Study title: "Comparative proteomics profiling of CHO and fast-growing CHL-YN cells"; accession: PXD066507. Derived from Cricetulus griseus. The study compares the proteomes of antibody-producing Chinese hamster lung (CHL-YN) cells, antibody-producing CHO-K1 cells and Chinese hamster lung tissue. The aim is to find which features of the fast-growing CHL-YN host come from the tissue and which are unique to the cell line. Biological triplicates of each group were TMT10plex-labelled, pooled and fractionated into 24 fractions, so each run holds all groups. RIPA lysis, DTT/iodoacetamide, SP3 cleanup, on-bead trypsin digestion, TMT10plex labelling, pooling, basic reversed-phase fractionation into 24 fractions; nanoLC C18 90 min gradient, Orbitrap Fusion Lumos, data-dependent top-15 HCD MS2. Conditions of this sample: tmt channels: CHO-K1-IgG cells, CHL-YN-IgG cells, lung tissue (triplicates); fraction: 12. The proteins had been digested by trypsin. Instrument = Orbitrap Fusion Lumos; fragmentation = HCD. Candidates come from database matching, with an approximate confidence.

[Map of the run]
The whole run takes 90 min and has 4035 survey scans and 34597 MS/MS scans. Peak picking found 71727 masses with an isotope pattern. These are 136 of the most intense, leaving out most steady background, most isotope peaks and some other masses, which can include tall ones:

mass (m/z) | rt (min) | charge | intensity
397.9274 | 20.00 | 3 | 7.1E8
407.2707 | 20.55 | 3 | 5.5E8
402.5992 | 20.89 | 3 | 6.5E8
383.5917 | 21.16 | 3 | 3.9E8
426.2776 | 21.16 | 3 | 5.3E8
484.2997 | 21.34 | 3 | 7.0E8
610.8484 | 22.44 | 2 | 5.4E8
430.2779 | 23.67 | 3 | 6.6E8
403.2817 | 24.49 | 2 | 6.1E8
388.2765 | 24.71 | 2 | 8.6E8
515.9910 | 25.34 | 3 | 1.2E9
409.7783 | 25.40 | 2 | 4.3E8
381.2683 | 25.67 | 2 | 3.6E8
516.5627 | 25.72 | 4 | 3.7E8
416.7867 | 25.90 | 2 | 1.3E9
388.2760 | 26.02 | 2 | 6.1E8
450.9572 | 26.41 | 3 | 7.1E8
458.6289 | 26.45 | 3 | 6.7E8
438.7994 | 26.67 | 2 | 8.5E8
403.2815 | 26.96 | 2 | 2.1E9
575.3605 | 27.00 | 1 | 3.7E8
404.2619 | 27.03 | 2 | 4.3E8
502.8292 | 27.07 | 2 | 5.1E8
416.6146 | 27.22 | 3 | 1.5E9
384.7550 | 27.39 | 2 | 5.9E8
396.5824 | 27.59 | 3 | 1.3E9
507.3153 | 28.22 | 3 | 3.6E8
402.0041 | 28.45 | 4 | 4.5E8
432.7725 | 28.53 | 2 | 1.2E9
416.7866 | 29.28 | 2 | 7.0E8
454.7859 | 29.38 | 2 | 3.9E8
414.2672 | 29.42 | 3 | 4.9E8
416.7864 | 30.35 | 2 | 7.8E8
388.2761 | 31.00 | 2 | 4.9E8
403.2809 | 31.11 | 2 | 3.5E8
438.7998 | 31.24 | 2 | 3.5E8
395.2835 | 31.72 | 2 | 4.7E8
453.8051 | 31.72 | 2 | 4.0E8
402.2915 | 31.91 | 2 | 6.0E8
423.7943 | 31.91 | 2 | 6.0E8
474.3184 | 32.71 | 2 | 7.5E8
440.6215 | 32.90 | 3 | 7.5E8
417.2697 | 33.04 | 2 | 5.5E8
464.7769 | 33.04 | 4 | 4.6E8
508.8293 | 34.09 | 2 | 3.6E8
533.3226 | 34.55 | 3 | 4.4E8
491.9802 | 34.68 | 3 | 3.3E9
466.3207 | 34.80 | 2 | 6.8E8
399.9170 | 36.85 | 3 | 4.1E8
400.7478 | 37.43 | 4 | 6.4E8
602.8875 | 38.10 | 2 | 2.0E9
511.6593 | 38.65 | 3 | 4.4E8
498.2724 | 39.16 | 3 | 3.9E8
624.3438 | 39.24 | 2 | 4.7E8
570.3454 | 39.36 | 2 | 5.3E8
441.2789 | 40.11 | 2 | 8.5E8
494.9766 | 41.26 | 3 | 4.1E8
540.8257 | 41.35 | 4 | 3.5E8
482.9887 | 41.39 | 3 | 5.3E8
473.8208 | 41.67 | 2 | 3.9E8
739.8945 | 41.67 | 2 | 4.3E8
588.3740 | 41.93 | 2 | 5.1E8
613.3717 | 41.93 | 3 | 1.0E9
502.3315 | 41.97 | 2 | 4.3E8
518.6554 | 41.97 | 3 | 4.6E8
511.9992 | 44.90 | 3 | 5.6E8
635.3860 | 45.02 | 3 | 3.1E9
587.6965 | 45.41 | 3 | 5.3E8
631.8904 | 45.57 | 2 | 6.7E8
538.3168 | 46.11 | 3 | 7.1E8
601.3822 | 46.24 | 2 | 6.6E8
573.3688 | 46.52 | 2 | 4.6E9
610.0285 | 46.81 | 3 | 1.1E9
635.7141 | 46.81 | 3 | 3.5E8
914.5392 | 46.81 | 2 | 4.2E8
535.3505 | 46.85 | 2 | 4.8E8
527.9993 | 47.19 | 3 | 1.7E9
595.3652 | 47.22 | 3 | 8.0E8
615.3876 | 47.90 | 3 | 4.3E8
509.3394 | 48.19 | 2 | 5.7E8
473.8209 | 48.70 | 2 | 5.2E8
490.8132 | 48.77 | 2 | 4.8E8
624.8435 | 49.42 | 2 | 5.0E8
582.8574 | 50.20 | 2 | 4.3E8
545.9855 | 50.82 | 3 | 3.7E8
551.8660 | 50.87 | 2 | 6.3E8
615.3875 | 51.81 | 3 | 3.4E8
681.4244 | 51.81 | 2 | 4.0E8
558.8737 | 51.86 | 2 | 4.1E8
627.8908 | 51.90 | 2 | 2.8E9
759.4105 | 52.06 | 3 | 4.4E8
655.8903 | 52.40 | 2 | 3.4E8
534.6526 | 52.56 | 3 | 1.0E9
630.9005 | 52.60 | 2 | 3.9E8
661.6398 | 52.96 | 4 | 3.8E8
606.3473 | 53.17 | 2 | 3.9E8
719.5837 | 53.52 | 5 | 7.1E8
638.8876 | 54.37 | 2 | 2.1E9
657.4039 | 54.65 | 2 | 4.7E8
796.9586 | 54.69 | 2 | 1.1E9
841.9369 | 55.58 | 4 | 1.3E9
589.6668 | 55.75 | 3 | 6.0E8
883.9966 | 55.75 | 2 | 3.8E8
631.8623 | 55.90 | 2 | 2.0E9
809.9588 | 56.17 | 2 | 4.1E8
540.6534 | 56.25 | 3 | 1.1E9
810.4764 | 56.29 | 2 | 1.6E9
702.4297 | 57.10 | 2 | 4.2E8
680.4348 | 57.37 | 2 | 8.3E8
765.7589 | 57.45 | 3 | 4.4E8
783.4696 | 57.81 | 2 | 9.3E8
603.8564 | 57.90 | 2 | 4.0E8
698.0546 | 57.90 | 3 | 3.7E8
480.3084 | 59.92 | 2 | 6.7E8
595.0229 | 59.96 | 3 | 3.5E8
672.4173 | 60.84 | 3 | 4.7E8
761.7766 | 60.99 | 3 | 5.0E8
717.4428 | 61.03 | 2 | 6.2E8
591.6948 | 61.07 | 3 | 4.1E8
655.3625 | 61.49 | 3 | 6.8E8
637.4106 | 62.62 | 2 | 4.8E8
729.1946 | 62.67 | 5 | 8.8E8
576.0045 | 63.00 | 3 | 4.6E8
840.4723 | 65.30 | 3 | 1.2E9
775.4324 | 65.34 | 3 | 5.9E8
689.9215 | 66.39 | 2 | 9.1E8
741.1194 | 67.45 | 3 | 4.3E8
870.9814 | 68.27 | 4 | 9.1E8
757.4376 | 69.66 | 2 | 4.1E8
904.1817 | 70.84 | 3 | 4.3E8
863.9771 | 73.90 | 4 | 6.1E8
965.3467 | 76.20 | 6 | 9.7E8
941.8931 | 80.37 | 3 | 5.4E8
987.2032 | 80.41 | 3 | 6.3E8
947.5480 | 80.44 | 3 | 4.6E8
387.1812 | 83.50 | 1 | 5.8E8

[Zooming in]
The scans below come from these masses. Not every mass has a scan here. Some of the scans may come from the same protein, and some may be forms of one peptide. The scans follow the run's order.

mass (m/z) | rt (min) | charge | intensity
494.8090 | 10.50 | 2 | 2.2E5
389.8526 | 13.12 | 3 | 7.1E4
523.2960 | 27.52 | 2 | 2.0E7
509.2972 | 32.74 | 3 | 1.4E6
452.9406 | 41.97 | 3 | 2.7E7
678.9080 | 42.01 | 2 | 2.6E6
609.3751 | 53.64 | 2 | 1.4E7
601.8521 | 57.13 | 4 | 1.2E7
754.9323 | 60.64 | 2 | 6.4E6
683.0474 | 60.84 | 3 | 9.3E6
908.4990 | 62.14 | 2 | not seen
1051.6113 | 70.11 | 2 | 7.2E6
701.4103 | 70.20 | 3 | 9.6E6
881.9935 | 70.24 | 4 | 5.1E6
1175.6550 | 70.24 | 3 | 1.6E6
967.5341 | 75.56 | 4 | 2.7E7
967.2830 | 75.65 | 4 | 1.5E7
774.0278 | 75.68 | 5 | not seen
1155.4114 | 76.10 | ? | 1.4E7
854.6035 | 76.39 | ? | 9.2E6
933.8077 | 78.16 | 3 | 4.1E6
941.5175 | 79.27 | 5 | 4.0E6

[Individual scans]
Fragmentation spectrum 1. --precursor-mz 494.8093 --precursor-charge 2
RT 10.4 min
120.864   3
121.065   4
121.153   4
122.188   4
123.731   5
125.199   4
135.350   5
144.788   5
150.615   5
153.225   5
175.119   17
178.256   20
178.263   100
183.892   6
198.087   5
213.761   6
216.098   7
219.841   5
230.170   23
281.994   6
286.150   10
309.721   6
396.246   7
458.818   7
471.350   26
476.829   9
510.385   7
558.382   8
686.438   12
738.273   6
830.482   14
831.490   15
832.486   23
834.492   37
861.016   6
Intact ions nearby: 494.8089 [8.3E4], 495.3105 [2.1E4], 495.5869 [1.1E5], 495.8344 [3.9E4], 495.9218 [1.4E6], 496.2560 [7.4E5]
Ions assigned: nothing assigned
Call: no reliable match

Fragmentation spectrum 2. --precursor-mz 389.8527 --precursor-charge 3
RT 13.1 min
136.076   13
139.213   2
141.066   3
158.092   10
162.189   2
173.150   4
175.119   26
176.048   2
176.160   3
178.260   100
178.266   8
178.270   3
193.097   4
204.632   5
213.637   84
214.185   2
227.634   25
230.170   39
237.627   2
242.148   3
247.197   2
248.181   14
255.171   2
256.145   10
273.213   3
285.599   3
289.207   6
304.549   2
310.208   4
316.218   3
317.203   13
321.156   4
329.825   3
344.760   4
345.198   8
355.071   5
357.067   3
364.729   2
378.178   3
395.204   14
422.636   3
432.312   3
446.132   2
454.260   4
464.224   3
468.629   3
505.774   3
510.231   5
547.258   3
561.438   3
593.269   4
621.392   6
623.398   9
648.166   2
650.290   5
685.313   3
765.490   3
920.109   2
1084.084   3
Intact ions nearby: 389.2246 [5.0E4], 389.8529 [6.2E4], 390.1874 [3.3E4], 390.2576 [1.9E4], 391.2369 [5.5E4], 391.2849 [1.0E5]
Ions assigned: 175.119 = y(1) +R, 395.204 = y(3) +GY, 510.231 = y(4) +D, 317.203 = b(1) +(tmt)-S, 454.260 = b(2) +H, 227.634 = b(2)^2, 256.145 = b(3)^2 +G, 158.092 = y(1)-NH3, 321.156 = y(2)-NH3, 378.178 = y(3)-NH3, 593.269 = y(5)-CH4SO, 650.290 = y(6)-CH4SO, 289.207 = a(1), 136.076 = Y immonium, 230.170 = whole tag
Call: (tmt)-SHGM(ox)DGYR
Confidence: fairly high, 85%
Protein: lysozyme (Lyz, A0A9J7J790)

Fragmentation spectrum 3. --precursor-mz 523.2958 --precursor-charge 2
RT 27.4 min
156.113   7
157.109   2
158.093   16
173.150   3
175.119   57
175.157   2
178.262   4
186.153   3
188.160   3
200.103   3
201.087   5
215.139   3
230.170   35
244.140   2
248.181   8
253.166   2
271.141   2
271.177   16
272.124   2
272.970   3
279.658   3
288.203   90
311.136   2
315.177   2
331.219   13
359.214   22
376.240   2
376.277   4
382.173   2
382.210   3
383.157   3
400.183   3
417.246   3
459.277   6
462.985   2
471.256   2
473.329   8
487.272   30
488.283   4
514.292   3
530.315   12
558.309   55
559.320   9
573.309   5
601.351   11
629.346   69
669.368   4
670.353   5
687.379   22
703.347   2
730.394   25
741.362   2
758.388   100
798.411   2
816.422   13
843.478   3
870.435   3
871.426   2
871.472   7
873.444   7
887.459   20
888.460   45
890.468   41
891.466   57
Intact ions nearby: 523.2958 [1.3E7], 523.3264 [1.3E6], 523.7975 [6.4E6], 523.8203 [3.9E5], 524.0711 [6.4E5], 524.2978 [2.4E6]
Ions assigned: 175.119 = y(1) +R, 288.203 = y(2) +L, 417.246 = y(3) +E, 488.283 = y(4) +A, 559.320 = y(5) +A, 687.379 = y(6) +Q, 359.214 = b(1) +(tmt)-E, 487.272 = b(2) +Q, 558.309 = b(3) +A, 629.346 = b(4) +A, 758.388 = b(5) +E, 871.472 = b(6) +L, 157.109 = y(1)-H2O, 158.093 = y(1)-NH3, 271.177 = y(2)-NH3, 471.256 = y(4)-NH3, 669.368 = y(6)-H2O, 670.353 = y(6)-NH3, 741.362 = b(5)-NH3, 331.219 = a(1), 459.277 = a(2), 530.315 = a(3), 601.351 = a(4), 730.394 = a(5), 843.478 = a(6), 514.292 = p-H2O^2, 200.103 = int QA, 201.087 = int AE, 271.141 = int QAA, 272.124 = int AAE, 400.183 = int QAAE, 230.170 = whole tag
Call: (tmt)-EQAAELR
Confidence: high, 99%
Protein: 26S proteasome non-ATPase regulatory subunit 5 (Psmd5, A0A8C2LA61)

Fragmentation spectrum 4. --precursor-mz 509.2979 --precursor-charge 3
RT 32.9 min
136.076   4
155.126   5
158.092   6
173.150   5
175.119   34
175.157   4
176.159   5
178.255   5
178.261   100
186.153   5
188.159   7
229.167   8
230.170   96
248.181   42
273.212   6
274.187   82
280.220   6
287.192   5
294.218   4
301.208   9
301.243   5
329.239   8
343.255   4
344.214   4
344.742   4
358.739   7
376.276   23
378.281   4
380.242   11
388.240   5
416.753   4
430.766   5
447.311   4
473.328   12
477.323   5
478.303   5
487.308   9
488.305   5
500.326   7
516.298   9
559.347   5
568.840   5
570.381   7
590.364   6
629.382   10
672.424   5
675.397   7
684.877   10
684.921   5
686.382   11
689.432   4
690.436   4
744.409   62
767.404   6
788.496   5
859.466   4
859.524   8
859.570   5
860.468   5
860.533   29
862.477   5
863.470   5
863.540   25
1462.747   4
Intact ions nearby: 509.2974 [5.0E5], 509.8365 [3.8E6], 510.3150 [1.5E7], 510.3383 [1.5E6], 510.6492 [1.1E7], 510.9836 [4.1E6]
Ions assigned: 175.119 = y(1) +R, 767.404 = y(6), 294.218 = b(1)^2 +(tmt)-K(tmt), 380.242 = b(3)^2 +GD, 860.533 = b(4) +T, 430.766 = b(4)^2, 487.308 = b(5)^2 +I, 568.840 = b(6)^2 +Y, 158.092 = y(1)-NH3, 478.303 = b(5)-H2O^2, 136.076 = Y immonium, 230.170 = whole tag
Call: (tmt)-K(tmt)GDTIYNTR
Confidence: fairly high, 90%
Protein: Elongation factor G, mitochondrial (Gfm1, G3I518)

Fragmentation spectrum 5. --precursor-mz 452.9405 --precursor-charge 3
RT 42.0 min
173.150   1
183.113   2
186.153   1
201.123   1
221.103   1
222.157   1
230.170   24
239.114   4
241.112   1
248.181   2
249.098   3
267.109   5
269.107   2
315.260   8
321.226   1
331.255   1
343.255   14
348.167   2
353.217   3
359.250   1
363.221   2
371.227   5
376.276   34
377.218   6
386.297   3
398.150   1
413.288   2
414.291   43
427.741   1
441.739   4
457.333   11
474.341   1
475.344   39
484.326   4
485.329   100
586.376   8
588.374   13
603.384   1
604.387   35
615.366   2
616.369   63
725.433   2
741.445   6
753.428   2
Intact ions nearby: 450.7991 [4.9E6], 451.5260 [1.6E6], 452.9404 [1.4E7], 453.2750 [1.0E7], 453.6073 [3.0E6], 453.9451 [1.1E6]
Ions assigned: 376.276 = y(1) +K(tmt), 475.344 = y(2) +V, 604.387 = y(3) +E, 741.445 = y(4) +H, 371.227 = y(4)^2, 343.255 = b(1) +(tmt)-I, 414.291 = b(2) +A, 485.329 = b(3) +A, 616.369 = b(4) +M, 753.428 = b(5) +H, 377.218 = b(5)^2, 441.739 = b(6)^2 +E, 359.250 = y(1)-NH3, 586.376 = y(3)-H2O, 427.741 = y(5)-H2O^2, 315.260 = a(1), 386.297 = a(2), 457.333 = a(3), 588.374 = a(4), 725.433 = a(5), 239.114 = int HE-CO, 241.112 = int MH-CO, 249.098 = int HE-H2O, 267.109 = int HE, 269.107 = int MH, 398.150 = int MHE, 230.170 = whole tag
Call: (tmt)-IAAMHEVK(tmt)
Confidence: high, 99%
Protein: Elongation factor G, mitochondrial (Gfm1, G3I518)

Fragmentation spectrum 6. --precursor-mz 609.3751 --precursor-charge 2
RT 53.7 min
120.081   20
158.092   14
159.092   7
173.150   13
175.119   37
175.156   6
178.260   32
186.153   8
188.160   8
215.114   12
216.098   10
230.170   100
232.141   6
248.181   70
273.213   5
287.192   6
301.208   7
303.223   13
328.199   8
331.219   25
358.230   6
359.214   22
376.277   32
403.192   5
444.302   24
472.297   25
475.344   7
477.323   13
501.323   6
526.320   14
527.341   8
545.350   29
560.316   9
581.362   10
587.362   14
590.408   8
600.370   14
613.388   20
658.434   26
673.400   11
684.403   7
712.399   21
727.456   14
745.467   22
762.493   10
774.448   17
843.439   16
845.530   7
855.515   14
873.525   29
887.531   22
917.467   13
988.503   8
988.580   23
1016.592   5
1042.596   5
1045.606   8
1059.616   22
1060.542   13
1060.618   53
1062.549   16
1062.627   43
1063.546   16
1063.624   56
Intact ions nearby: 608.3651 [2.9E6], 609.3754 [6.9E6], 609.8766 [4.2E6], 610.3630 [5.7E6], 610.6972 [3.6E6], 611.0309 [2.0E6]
Ions assigned: 175.119 = y(1) +R, 232.141 = y(2) +G, 560.316 = y(5) +SQI, 673.400 = y(6) +L, 774.448 = y(7) +T, 887.531 = y(8) +L, 331.219 = b(1) +(tmt)-T, 444.302 = b(2) +L, 545.350 = b(3) +T, 658.434 = b(4) +L, 745.467 = b(5) +S, 873.525 = b(6) +Q, 158.092 = y(1)-NH3, 215.114 = y(2)-NH3, 328.199 = y(3)-NH3, 527.341 = b(3)-H2O, 727.456 = b(5)-H2O, 855.515 = b(6)-H2O, 303.223 = a(1), 845.530 = a(6), 600.370 = p-H2O^2, 230.170 = whole tag
Call: (tmt)-TLTLSQIGR
Confidence: high, 99%
Protein: 26S proteasome non-ATPase regulatory subunit 5 (Psmd5, A0A8C2LA61)

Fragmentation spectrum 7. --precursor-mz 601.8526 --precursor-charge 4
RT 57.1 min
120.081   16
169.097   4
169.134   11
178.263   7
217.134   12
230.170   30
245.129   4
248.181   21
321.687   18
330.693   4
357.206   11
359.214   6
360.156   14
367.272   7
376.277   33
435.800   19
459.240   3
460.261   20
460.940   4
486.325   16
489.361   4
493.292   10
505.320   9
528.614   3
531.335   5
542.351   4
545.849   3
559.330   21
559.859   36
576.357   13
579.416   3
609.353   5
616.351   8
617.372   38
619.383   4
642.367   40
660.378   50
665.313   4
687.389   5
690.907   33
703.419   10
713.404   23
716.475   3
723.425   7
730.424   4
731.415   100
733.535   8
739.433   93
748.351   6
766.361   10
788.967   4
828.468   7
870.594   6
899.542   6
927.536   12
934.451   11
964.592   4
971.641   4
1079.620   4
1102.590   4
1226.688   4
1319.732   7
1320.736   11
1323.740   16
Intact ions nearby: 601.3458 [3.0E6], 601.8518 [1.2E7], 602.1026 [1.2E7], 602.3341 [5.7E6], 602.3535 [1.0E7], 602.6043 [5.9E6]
Ions assigned: 376.277 = y(1) +K(tmt), 733.535 = y(2) +K(tmt), 367.272 = y(2)^2, 870.594 = y(3) +H, 435.800 = y(3)^2, 971.641 = y(4) +T, 486.325 = y(4)^2, 559.859 = y(5)^2 +F, 617.372 = y(6)^2 +D, 690.907 = y(7)^2 +F, 460.940 = y(7)^3, 739.433 = y(8)^2 +P, 493.292 = y(8)^3, 788.967 = y(9)^2 +V, 359.214 = b(1) +(tmt)-E, 460.261 = b(2) +T, 559.330 = b(3) +V, 660.378 = b(4) +T, 731.415 = b(5) +A, 828.468 = b(6) +P, 927.536 = b(7) +V, 730.424 = y(8)-H2O^2, 642.367 = b(4)-H2O, 713.404 = b(5)-H2O, 531.335 = a(3), 703.419 = a(5), 899.542 = a(7), 169.097 = int AP, 217.134 = int PF-CO, 245.129 = int PF, 360.156 = int PFD, 120.081 = F immonium, 230.170 = whole tag
Call: (tmt)-ETVTAPVPFDFTHK(tmt)K(tmt)
Confidence: high, 99%
Protein: Elongation factor G, mitochondrial (Gfm1, G3I518)

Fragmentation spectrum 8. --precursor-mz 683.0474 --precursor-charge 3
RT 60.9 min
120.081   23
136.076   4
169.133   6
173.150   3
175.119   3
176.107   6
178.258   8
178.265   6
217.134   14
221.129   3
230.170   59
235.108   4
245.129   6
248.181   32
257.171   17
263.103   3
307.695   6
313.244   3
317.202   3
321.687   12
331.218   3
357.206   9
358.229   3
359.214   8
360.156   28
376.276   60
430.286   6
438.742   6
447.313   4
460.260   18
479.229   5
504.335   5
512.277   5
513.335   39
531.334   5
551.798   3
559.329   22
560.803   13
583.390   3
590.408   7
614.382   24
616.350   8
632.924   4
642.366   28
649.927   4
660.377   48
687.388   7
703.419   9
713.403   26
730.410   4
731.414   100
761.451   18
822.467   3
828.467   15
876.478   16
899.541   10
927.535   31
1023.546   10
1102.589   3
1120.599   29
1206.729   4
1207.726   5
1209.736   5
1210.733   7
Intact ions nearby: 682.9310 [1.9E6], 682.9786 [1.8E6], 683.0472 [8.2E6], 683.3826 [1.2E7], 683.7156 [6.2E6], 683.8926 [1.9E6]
Relative to scan 7, this peptide measures about 357.26 Da lighter. The peaks in common include that scan's b(1), b(2), b(3), b(4), b(5), b(6), b(7) and y(1). Moved by the same mass, divided by the ion's charge: scan 7's y(3) to 513.335 (y(2) here), y(3)^2 to 257.171 (y(2)^2 here), y(4) to 614.382 (y(3) here), y(4)^2 to 307.695 (y(3)^2 here), y(6)^2 to 438.742 (y(5)^2 here).
Ions assigned: 376.276 = y(1) +K(tmt), 513.335 = y(2) +H, 257.171 = y(2)^2, 614.382 = y(3) +T, 307.695 = y(3)^2, 761.451 = y(4) +F, 876.478 = y(5) +D, 438.742 = y(5)^2, 1023.546 = y(6) +F, 512.277 = y(6)^2, 1120.599 = y(7) +P, 560.803 = y(7)^2, 359.214 = b(1) +(tmt)-E, 460.260 = b(2) +T, 559.329 = b(3) +V, 660.377 = b(4) +T, 731.414 = b(5) +A, 828.467 = b(6) +P, 927.535 = b(7) +V, 1102.589 = y(7)-H2O, 551.798 = y(7)-H2O^2, 642.366 = b(4)-H2O, 713.403 = b(5)-H2O, 331.218 = a(1), 531.334 = a(3), 703.419 = a(5), 899.541 = a(7), 217.134 = int PF-CO, 235.108 = int FD-CO, 245.129 = int PF, 263.103 = int FD, 360.156 = int PFD, 120.081 = F immonium, 230.170 = whole tag
Call: (tmt)-ETVTAPVPFDFTHK(tmt)
Confidence: high, 99%
Protein: Elongation factor G, mitochondrial (Gfm1, G3I518)

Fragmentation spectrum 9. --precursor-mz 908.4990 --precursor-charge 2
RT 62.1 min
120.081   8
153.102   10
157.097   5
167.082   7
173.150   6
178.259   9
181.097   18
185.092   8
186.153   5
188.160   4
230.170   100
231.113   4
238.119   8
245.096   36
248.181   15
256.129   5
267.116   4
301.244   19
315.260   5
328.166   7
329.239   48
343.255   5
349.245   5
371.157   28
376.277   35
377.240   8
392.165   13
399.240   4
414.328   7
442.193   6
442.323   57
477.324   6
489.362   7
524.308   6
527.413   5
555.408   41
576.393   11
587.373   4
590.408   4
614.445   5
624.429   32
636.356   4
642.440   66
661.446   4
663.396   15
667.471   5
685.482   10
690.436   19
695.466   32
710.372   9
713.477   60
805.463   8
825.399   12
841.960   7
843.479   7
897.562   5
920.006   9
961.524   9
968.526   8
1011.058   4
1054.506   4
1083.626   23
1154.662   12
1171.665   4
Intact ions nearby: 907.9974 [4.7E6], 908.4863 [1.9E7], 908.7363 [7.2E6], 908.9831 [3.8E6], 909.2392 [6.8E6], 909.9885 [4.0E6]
Ions assigned: 376.277 = y(1) +K(tmt), 477.324 = y(2) +T, 590.408 = y(3) +L, 661.446 = y(4) +A, 377.240 = b(1) +(tmt)-F, 524.308 = b(2) +F, 710.372 = b(4) +AD, 825.399 = b(5) +D, 1054.506 = b(7) +TQ, 349.245 = a(1), 120.081 = F immonium, 230.170 = whole tag
Call: (tmt)-FFADDTQTALTK(tmt)
Confidence: fairly high, 90%
Protein: E3 UFM1-protein ligase 1 (Ufl1, A0A8C2LM00)
Probably mixed in: (tmt)-VIISAPSADAPM(ox)FVM(ox)GVNQDK(tmt)YDNSLK(tmt) [z=4] - 442.323 = b(2), 489.362 = y(2), 555.408 = b(3), 576.393 = y(3), 642.440 = b(4), 690.436 = y(4), 713.477 = b(5), 805.463 = y(5), 897.562 = b(7), 968.526 = y(6), 1083.626 = b(9), 1154.662 = b(10)

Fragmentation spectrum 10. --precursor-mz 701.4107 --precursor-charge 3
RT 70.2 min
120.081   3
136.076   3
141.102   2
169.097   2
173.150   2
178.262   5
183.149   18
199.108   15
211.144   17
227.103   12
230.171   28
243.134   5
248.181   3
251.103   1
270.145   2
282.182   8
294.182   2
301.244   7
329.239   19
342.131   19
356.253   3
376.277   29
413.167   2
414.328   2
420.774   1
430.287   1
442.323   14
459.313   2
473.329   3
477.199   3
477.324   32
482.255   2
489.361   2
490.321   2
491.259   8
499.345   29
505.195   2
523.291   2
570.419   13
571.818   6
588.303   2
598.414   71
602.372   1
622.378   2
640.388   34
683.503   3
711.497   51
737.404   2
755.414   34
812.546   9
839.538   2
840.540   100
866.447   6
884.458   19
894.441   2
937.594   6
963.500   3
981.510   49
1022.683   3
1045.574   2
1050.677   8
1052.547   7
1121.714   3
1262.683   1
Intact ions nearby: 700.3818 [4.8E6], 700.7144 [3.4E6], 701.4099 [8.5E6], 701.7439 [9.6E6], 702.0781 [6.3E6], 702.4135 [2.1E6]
Ions assigned: 376.277 = y(1) +K(tmt), 477.324 = y(2) +T, 640.388 = y(3) +Y, 755.414 = y(4) +D, 884.458 = y(5) +E, 981.510 = y(6) +P, 491.259 = y(6)^2, 1052.547 = y(7) +A, 1262.683 = y(9) +PL, 329.239 = b(1) +(tmt)-V, 442.323 = b(2) +I, 499.345 = b(3) +G, 598.414 = b(4) +V, 711.497 = b(5) +L, 840.540 = b(6) +E, 937.594 = b(7) +P, 1050.677 = b(8) +L, 1121.714 = b(9) +A, 459.313 = y(2)-H2O, 622.378 = y(3)-H2O, 737.404 = y(4)-H2O, 866.447 = y(5)-H2O, 963.500 = y(6)-H2O, 482.255 = y(6)-H2O^2, 301.244 = a(1), 414.328 = a(2), 570.419 = a(4), 683.503 = a(5), 812.546 = a(6), 1022.683 = a(8), 141.102 = int AP-CO, 169.097 = int AP, 183.149 = int PL-CO, 199.108 = int EP-CO, 211.144 = int PL, 227.103 = int EP, 243.134 = int LE, 282.182 = int PLA, 342.131 = int PED, 413.167 = int APED, 505.195 = int PEDY, 136.076 = Y immonium, 230.171 = whole tag
Call: (tmt)-VIGVLEPLAPEDYTK(tmt)
Confidence: high, 99%
Protein: Elongation factor G, mitochondrial (Gfm1, G3I518)

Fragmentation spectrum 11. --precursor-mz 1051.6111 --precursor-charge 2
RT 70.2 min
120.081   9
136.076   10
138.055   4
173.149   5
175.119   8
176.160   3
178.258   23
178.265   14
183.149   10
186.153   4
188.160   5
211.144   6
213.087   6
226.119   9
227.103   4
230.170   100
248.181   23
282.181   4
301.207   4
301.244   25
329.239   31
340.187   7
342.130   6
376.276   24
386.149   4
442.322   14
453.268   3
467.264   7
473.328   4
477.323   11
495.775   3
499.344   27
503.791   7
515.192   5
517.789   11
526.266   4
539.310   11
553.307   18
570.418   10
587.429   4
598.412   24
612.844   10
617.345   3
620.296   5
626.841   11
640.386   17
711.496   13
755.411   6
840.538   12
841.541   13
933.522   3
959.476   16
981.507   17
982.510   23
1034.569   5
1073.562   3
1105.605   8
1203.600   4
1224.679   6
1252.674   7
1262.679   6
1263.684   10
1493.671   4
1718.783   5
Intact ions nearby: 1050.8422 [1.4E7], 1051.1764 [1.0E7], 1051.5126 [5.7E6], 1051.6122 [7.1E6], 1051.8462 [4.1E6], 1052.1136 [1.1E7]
The same neutral mass as scan 10, at another charge and at about the same time. Shared peaks include that scan's b(5), b(6), y(1), y(2), y(3), y(4), y(6) and y(9).
Ions assigned: 376.276 = y(1) +K(tmt), 477.323 = y(2) +T, 640.386 = y(3) +Y, 755.411 = y(4) +D, 981.507 = y(6) +PE, 1262.679 = y(9) +PLA, 329.239 = b(1) +(tmt)-V, 442.322 = b(2) +I, 499.344 = b(3) +G, 598.412 = b(4) +V, 711.496 = b(5) +L, 840.538 = b(6) +E, 301.244 = a(1), 570.418 = a(4), 282.181 = int PLA, 340.187 = int LEP, 342.130 = int PED, 453.268 = int LEPL, 136.076 = Y immonium, 230.170 = whole tag
Call: (tmt)-VIGVLEPLAPEDYTK(tmt)
Confidence: high, 99%
Protein: Elongation factor G, mitochondrial (Gfm1, G3I518)
Probably mixed in: (tmt)-K(tmt)C(cam)GETAFIAPQC(cam)EMIPIEWVC(cam)R [z=3] - 175.119 = y(1), 620.296 = y(4), 933.522 = b(4), 959.476 = y(7), 1034.569 = b(5), 1105.605 = b(6), 1203.600 = y(9), 1252.674 = b(7)

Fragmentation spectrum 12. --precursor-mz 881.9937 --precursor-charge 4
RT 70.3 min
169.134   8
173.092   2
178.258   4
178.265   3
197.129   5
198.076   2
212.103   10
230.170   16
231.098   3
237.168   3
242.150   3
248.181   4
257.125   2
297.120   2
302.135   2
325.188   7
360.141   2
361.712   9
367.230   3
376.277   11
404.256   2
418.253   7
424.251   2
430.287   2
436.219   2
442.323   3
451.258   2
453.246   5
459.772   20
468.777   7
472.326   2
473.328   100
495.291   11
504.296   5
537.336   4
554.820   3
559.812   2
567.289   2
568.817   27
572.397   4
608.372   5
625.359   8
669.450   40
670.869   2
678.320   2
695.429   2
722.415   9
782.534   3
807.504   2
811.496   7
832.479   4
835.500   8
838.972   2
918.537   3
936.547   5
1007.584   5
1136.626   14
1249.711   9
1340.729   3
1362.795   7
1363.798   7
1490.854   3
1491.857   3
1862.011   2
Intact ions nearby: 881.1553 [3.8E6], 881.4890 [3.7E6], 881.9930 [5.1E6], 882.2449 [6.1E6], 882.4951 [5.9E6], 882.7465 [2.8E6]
Ions assigned: 376.277 = y(1) +K(tmt), 473.328 = y(2) +P, 237.168 = y(2)^2, 572.397 = y(3) +V, 669.450 = y(4) +P, 782.534 = y(5) +L, 367.230 = b(1) +(tmt)-H, 424.251 = b(2) +G, 537.336 = b(3) +L, 608.372 = b(4) +A, 722.415 = b(5) +N, 361.712 = b(5)^2, 835.500 = b(6) +L, 418.253 = b(6)^2, 936.547 = b(7) +T, 468.777 = b(7)^2, 1007.584 = b(8) +A, 504.296 = b(8)^2, 1136.626 = b(9) +E, 568.817 = b(9)^2, 1249.711 = b(10) +L, 625.359 = b(10)^2, 1362.795 = b(11) +L, 1490.854 = b(12) +Q, 918.537 = b(7)-H2O, 459.772 = b(7)-H2O^2, 495.291 = b(8)-H2O^2, 559.812 = b(9)-H2O^2, 807.504 = a(6), 169.134 = int PV-CO, 173.092 = int TA, 197.129 = int PV, 212.103 = int NP, 231.098 = int TE, 242.150 = int LQ, 257.125 = int QQ, 302.135 = int TAE, 325.188 = int PNL, 360.141 = int TEE, 453.246 = int PNLQ, 230.170 = whole tag, 1363.798 = b(11) isotope, 1491.857 = b(12) isotope
Call: (tmt)-HGLANLTAELLQQGANPNLQTEEALPVPK(tmt)
Confidence: high, 99%
Protein: Rabankyrin-5 (Ankfy1, A0A9J7GDE8)

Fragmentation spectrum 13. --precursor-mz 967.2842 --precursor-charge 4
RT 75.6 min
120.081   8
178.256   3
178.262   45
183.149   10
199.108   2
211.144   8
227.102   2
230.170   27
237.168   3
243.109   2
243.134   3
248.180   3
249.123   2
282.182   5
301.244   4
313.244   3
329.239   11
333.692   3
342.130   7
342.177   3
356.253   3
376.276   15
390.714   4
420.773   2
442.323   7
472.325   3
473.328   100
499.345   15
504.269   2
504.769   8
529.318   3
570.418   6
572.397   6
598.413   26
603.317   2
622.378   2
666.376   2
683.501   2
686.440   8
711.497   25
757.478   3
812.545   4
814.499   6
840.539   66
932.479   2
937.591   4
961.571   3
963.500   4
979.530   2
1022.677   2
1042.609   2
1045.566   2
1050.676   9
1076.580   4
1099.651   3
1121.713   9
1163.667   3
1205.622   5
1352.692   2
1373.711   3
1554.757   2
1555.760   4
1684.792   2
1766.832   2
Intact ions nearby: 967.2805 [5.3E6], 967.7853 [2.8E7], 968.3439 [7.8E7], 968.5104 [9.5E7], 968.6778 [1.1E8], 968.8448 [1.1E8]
Against scan 10, this peptide measures about 1763.90 Da heavier. The peaks in common include scan 10's b(3), b(4), b(5), b(6), b(7), b(8), b(9) and y(1).
Ions assigned: 376.276 = y(1) +K(tmt), 473.328 = y(2) +P, 237.168 = y(2)^2, 572.397 = y(3) +V, 686.440 = y(4) +N, 757.478 = y(5) +A, 814.499 = y(6) +G, 961.571 = y(7) +F, 329.239 = b(1) +(tmt)-V, 442.323 = b(2) +I, 499.345 = b(3) +G, 598.413 = b(4) +V, 711.497 = b(5) +L, 840.539 = b(6) +E, 937.591 = b(7) +P, 1050.676 = b(8) +L, 1121.713 = b(9) +A, 1042.609 = b(15)^2, 1163.667 = b(17)^2 +LE, 301.244 = a(1), 570.418 = a(4), 683.501 = a(5), 812.545 = a(6), 1022.677 = a(8), 183.149 = int PL-CO, 199.108 = int EP-CO, 211.144 = int PL, 227.102 = int EP, 243.109 = int GAN, 243.134 = int LE, 249.123 = int TF, 282.182 = int PLA, 342.130 = int PED, 342.177 = int GANV, 622.378 = int YTK(tmt), 963.500 = int PEDYTK(tmt), 120.081 = F immonium, 230.170 = whole tag
Call: (tmt)-VIGVLEPLAPEDYTK(tmt)LEFSDETFGANVPK(tmt)
Confidence: high, 99%
Protein: Elongation factor G, mitochondrial (Gfm1, G3I518)

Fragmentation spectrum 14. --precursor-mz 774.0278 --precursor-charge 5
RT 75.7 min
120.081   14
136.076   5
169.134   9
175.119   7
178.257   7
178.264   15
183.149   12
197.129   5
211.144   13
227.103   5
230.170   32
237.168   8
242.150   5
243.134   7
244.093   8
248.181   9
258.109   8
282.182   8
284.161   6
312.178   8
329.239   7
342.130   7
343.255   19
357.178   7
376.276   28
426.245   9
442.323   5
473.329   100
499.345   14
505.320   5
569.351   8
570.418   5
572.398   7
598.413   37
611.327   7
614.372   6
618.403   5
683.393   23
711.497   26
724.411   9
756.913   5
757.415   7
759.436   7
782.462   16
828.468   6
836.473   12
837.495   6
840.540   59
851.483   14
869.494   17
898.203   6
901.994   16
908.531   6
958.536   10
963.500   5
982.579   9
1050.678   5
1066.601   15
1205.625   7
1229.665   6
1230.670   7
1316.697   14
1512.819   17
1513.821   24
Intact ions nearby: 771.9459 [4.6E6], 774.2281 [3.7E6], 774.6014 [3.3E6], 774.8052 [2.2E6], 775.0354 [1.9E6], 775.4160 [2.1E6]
Same neutral mass as scan 13, at another charge and at about the same time. Shared peaks include that scan's b(4), b(5), b(6), b(8), y(1), y(2), y(2)^2 and y(3).
Ions assigned: 376.276 = y(1) +K(tmt), 473.329 = y(2) +P, 237.168 = y(2)^2, 572.398 = y(3) +V, 329.239 = b(1) +(tmt)-V, 442.323 = b(2) +I, 499.345 = b(3) +G, 598.413 = b(4) +V, 711.497 = b(5) +L, 840.540 = b(6) +E, 1050.678 = b(8) +PL, 570.418 = a(4), 169.134 = int VP-CO, 183.149 = int PL-CO, 197.129 = int VP, 211.144 = int PL, 227.103 = int EP, 243.134 = int LE, 282.182 = int PLA, 342.130 = int PED, 963.500 = int PEDYTK(tmt), 120.081 = F immonium, 136.076 = Y immonium, 230.170 = whole tag
Call: (tmt)-VIGVLEPLAPEDYTK(tmt)LEFSDETFGANVPK(tmt)
Confidence: fairly high, 90%
Protein: Elongation factor G, mitochondrial (Gfm1, G3I518)

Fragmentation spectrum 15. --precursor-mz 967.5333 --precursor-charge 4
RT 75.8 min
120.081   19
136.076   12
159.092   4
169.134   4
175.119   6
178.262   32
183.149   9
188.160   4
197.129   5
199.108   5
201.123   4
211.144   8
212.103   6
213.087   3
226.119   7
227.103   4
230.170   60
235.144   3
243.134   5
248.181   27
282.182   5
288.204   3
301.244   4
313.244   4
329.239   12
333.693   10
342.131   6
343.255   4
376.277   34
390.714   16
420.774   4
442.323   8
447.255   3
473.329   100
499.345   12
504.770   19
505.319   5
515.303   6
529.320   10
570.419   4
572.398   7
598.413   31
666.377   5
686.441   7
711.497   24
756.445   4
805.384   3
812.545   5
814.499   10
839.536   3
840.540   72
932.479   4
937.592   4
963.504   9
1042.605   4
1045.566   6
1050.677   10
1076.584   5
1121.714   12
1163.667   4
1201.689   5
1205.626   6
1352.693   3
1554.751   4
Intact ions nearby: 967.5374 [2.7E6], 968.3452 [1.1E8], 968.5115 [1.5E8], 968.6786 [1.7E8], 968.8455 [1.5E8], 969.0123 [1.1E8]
Ions assigned: 376.277 = y(1) +K(tmt), 473.329 = y(2) +P, 572.398 = y(3) +V, 686.441 = y(4) +N, 814.499 = y(6) +GA, 329.239 = b(1) +(tmt)-V, 442.323 = b(2) +I, 499.345 = b(3) +G, 598.413 = b(4) +V, 711.497 = b(5) +L, 840.540 = b(6) +E, 937.592 = b(7) +P, 1050.677 = b(8) +L, 1121.714 = b(9) +A, 1042.605 = b(15)^2, 1163.667 = b(17)^2 +LE, 301.244 = a(1), 570.419 = a(4), 812.545 = a(6), 169.134 = int VP-CO, 183.149 = int PL-CO, 197.129 = int VP, 199.108 = int EP-CO, 211.144 = int PL, 227.103 = int EP, 243.134 = int LE, 282.182 = int PLA, 342.131 = int PED, 963.504 = int PEDYTK(tmt), 120.081 = F immonium, 136.076 = Y immonium, 230.170 = whole tag
Call: (tmt)-VIGVLEPLAPEDYTK(tmt)LEFSDETFGANVPK(tmt) as its M+1 isotope
Confidence: high, 99%
Protein: Elongation factor G, mitochondrial (Gfm1, G3I518)

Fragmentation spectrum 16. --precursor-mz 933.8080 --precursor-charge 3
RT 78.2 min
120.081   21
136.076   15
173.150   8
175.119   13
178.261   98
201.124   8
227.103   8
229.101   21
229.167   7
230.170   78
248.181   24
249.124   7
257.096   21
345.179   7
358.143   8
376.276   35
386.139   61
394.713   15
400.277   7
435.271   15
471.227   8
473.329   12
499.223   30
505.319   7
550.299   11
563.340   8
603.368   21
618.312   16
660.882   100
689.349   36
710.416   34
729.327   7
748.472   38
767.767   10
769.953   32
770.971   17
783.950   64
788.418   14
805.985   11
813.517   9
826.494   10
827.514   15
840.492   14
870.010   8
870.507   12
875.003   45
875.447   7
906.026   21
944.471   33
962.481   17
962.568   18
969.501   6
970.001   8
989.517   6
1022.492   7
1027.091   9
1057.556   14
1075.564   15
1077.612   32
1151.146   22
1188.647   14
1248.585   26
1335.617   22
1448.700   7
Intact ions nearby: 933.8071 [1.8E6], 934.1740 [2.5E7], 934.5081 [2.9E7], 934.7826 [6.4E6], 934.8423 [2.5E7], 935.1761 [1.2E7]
Ions assigned: 175.119 = y(1) +R, 435.271 = y(3) +FL, 550.299 = y(4) +D, 1022.492 = y(8), 1248.585 = y(10) +PE, 1335.617 = y(11) +S, 1448.700 = y(12) +L, 618.312 = b(3) +(tmt)-C(cam)LD, 689.349 = b(4) +A, 788.418 = b(5) +V, 875.447 = b(6) +S, 962.481 = b(7) +S, 1075.564 = b(8) +L, 1188.647 = b(9) +L, 944.471 = b(7)-H2O, 1057.556 = b(8)-H2O, 345.179 = int AVSS, 120.081 = F immonium, 136.076 = Y immonium, 230.170 = whole tag
Call: (tmt)-C(cam)LDAVSSLLYLSPEQQTDDFLR
Confidence: high, 99%
Protein: 26S proteasome non-ATPase regulatory subunit 5 (Psmd5, A0A8C2LA61)

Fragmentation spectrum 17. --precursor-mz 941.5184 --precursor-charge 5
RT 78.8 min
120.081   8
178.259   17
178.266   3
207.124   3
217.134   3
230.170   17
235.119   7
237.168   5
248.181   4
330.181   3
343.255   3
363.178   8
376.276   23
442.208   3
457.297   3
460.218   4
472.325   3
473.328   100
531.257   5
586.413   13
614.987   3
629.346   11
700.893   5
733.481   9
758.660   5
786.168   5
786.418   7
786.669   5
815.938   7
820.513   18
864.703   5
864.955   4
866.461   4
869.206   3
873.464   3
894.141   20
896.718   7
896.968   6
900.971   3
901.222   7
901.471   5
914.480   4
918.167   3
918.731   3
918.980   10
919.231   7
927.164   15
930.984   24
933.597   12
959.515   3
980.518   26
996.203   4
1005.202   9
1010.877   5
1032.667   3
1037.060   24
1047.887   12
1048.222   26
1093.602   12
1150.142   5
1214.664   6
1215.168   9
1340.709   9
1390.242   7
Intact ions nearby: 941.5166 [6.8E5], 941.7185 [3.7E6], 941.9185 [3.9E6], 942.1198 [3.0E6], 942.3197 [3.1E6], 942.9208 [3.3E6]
Ions assigned: 376.276 = y(1) +K(tmt), 473.328 = y(2) +P, 237.168 = y(2)^2, 586.413 = y(3) +L, 733.481 = y(4) +F, 820.513 = y(5) +S, 933.597 = y(6) +L, 1032.667 = y(7) +V, 457.297 = b(2) +(tmt)-NL, 629.346 = b(4) +GD, 914.480 = b(7) +VGE, 700.893 = b(9)^2 +K(tmt)E, 815.938 = b(11)^2 +TE, 866.461 = b(12)^2 +T, 930.984 = b(13)^2 +E, 980.518 = b(14)^2 +V, 1037.060 = b(15)^2 +L, 1093.602 = b(16)^2 +L, 1150.142 = b(17)^2 +L, 1214.664 = b(18)^2 +E, 1340.709 = b(20)^2 +HD, 894.141 = b(20)^3, 1390.242 = b(21)^2 +V, 927.164 = b(21)^3, 959.515 = b(22)^3 +P, 1005.202 = b(23)^3 +H, 1047.887 = b(24)^3 +Q, 207.124 = int PH-CO, 235.119 = int PH, 363.178 = int PHQ, 460.218 = int QPFS, 531.257 = int PFSQA, 120.081 = F immonium, 230.170 = whole tag, 1048.222 = b(24)^3 isotope, 1215.168 = b(18)^2 isotope
Call: (tmt)-NLGDVGEK(tmt)ETETEVLLLEHDVPHQPFSQAVLSFLPK(tmt)
Confidence: high, 99%
Protein: Exosome complex exonuclease RRP44 (A0A8C2MWB4)

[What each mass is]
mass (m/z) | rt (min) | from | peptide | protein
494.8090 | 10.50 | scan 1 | not assigned | -
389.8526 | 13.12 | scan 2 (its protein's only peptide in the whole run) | (tmt)-SHGM(ox)DGYR | Lyz (rests on one peptide)
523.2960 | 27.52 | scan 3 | (tmt)-EQAAELR | Psmd5
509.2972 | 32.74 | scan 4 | (tmt)-K(tmt)GDTIYNTR | Gfm1
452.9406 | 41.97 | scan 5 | (tmt)-IAAMHEVK(tmt) | Gfm1
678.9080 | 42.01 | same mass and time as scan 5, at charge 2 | (tmt)-IAAMHEVK(tmt) | Gfm1
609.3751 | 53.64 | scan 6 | (tmt)-TLTLSQIGR | Psmd5
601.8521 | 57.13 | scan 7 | (tmt)-ETVTAPVPFDFTHK(tmt)K(tmt) | Gfm1
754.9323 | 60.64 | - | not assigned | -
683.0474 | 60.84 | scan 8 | (tmt)-ETVTAPVPFDFTHK(tmt) | Gfm1
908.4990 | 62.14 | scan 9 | (tmt)-FFADDTQTALTK(tmt) | Ufl1
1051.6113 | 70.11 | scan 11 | (tmt)-VIGVLEPLAPEDYTK(tmt) | Gfm1
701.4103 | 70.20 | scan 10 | (tmt)-VIGVLEPLAPEDYTK(tmt) | Gfm1
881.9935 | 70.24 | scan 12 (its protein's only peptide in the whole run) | (tmt)-HGLANLTAELLQQGANPNLQTEEALPVPK(tmt) | Ankfy1 (rests on one peptide)
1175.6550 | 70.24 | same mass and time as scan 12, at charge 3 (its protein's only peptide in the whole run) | (tmt)-HGLANLTAELLQQGANPNLQTEEALPVPK(tmt) | Ankfy1 (rests on one peptide)
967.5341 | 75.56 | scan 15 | (tmt)-VIGVLEPLAPEDYTK(tmt)LEFSDETFGANVPK(tmt) as its M+1 isotope | Gfm1
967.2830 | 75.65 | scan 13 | (tmt)-VIGVLEPLAPEDYTK(tmt)LEFSDETFGANVPK(tmt) | Gfm1
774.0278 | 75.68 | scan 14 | (tmt)-VIGVLEPLAPEDYTK(tmt)LEFSDETFGANVPK(tmt) | Gfm1
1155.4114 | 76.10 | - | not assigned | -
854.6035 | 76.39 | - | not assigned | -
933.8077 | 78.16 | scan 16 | (tmt)-C(cam)LDAVSSLLYLSPEQQTDDFLR | Psmd5
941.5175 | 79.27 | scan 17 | (tmt)-NLGDVGEK(tmt)ETETEVLLLEHDVPHQPFSQAVLSFLPK(tmt) | Exosome complex exonuclease RRP44 (A0A8C2MWB4)

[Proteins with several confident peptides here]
- Scans 3, 6 and 16: 3 peptides of 26S proteasome non-ATPase regulatory subunit 5 (Psmd5, A0A8C2LA61). These scans cover residues 39-45, 101-109 and 361-382 of its 504 residues.
- Scans 4, 5, 7, 8, 10, 11, 13, 14 and 15: 6 peptides of Elongation factor G, mitochondrial (Gfm1, G3I518). These scans cover residues 74-81, 380-388, 527-541 and 552-580 of its 751 residues.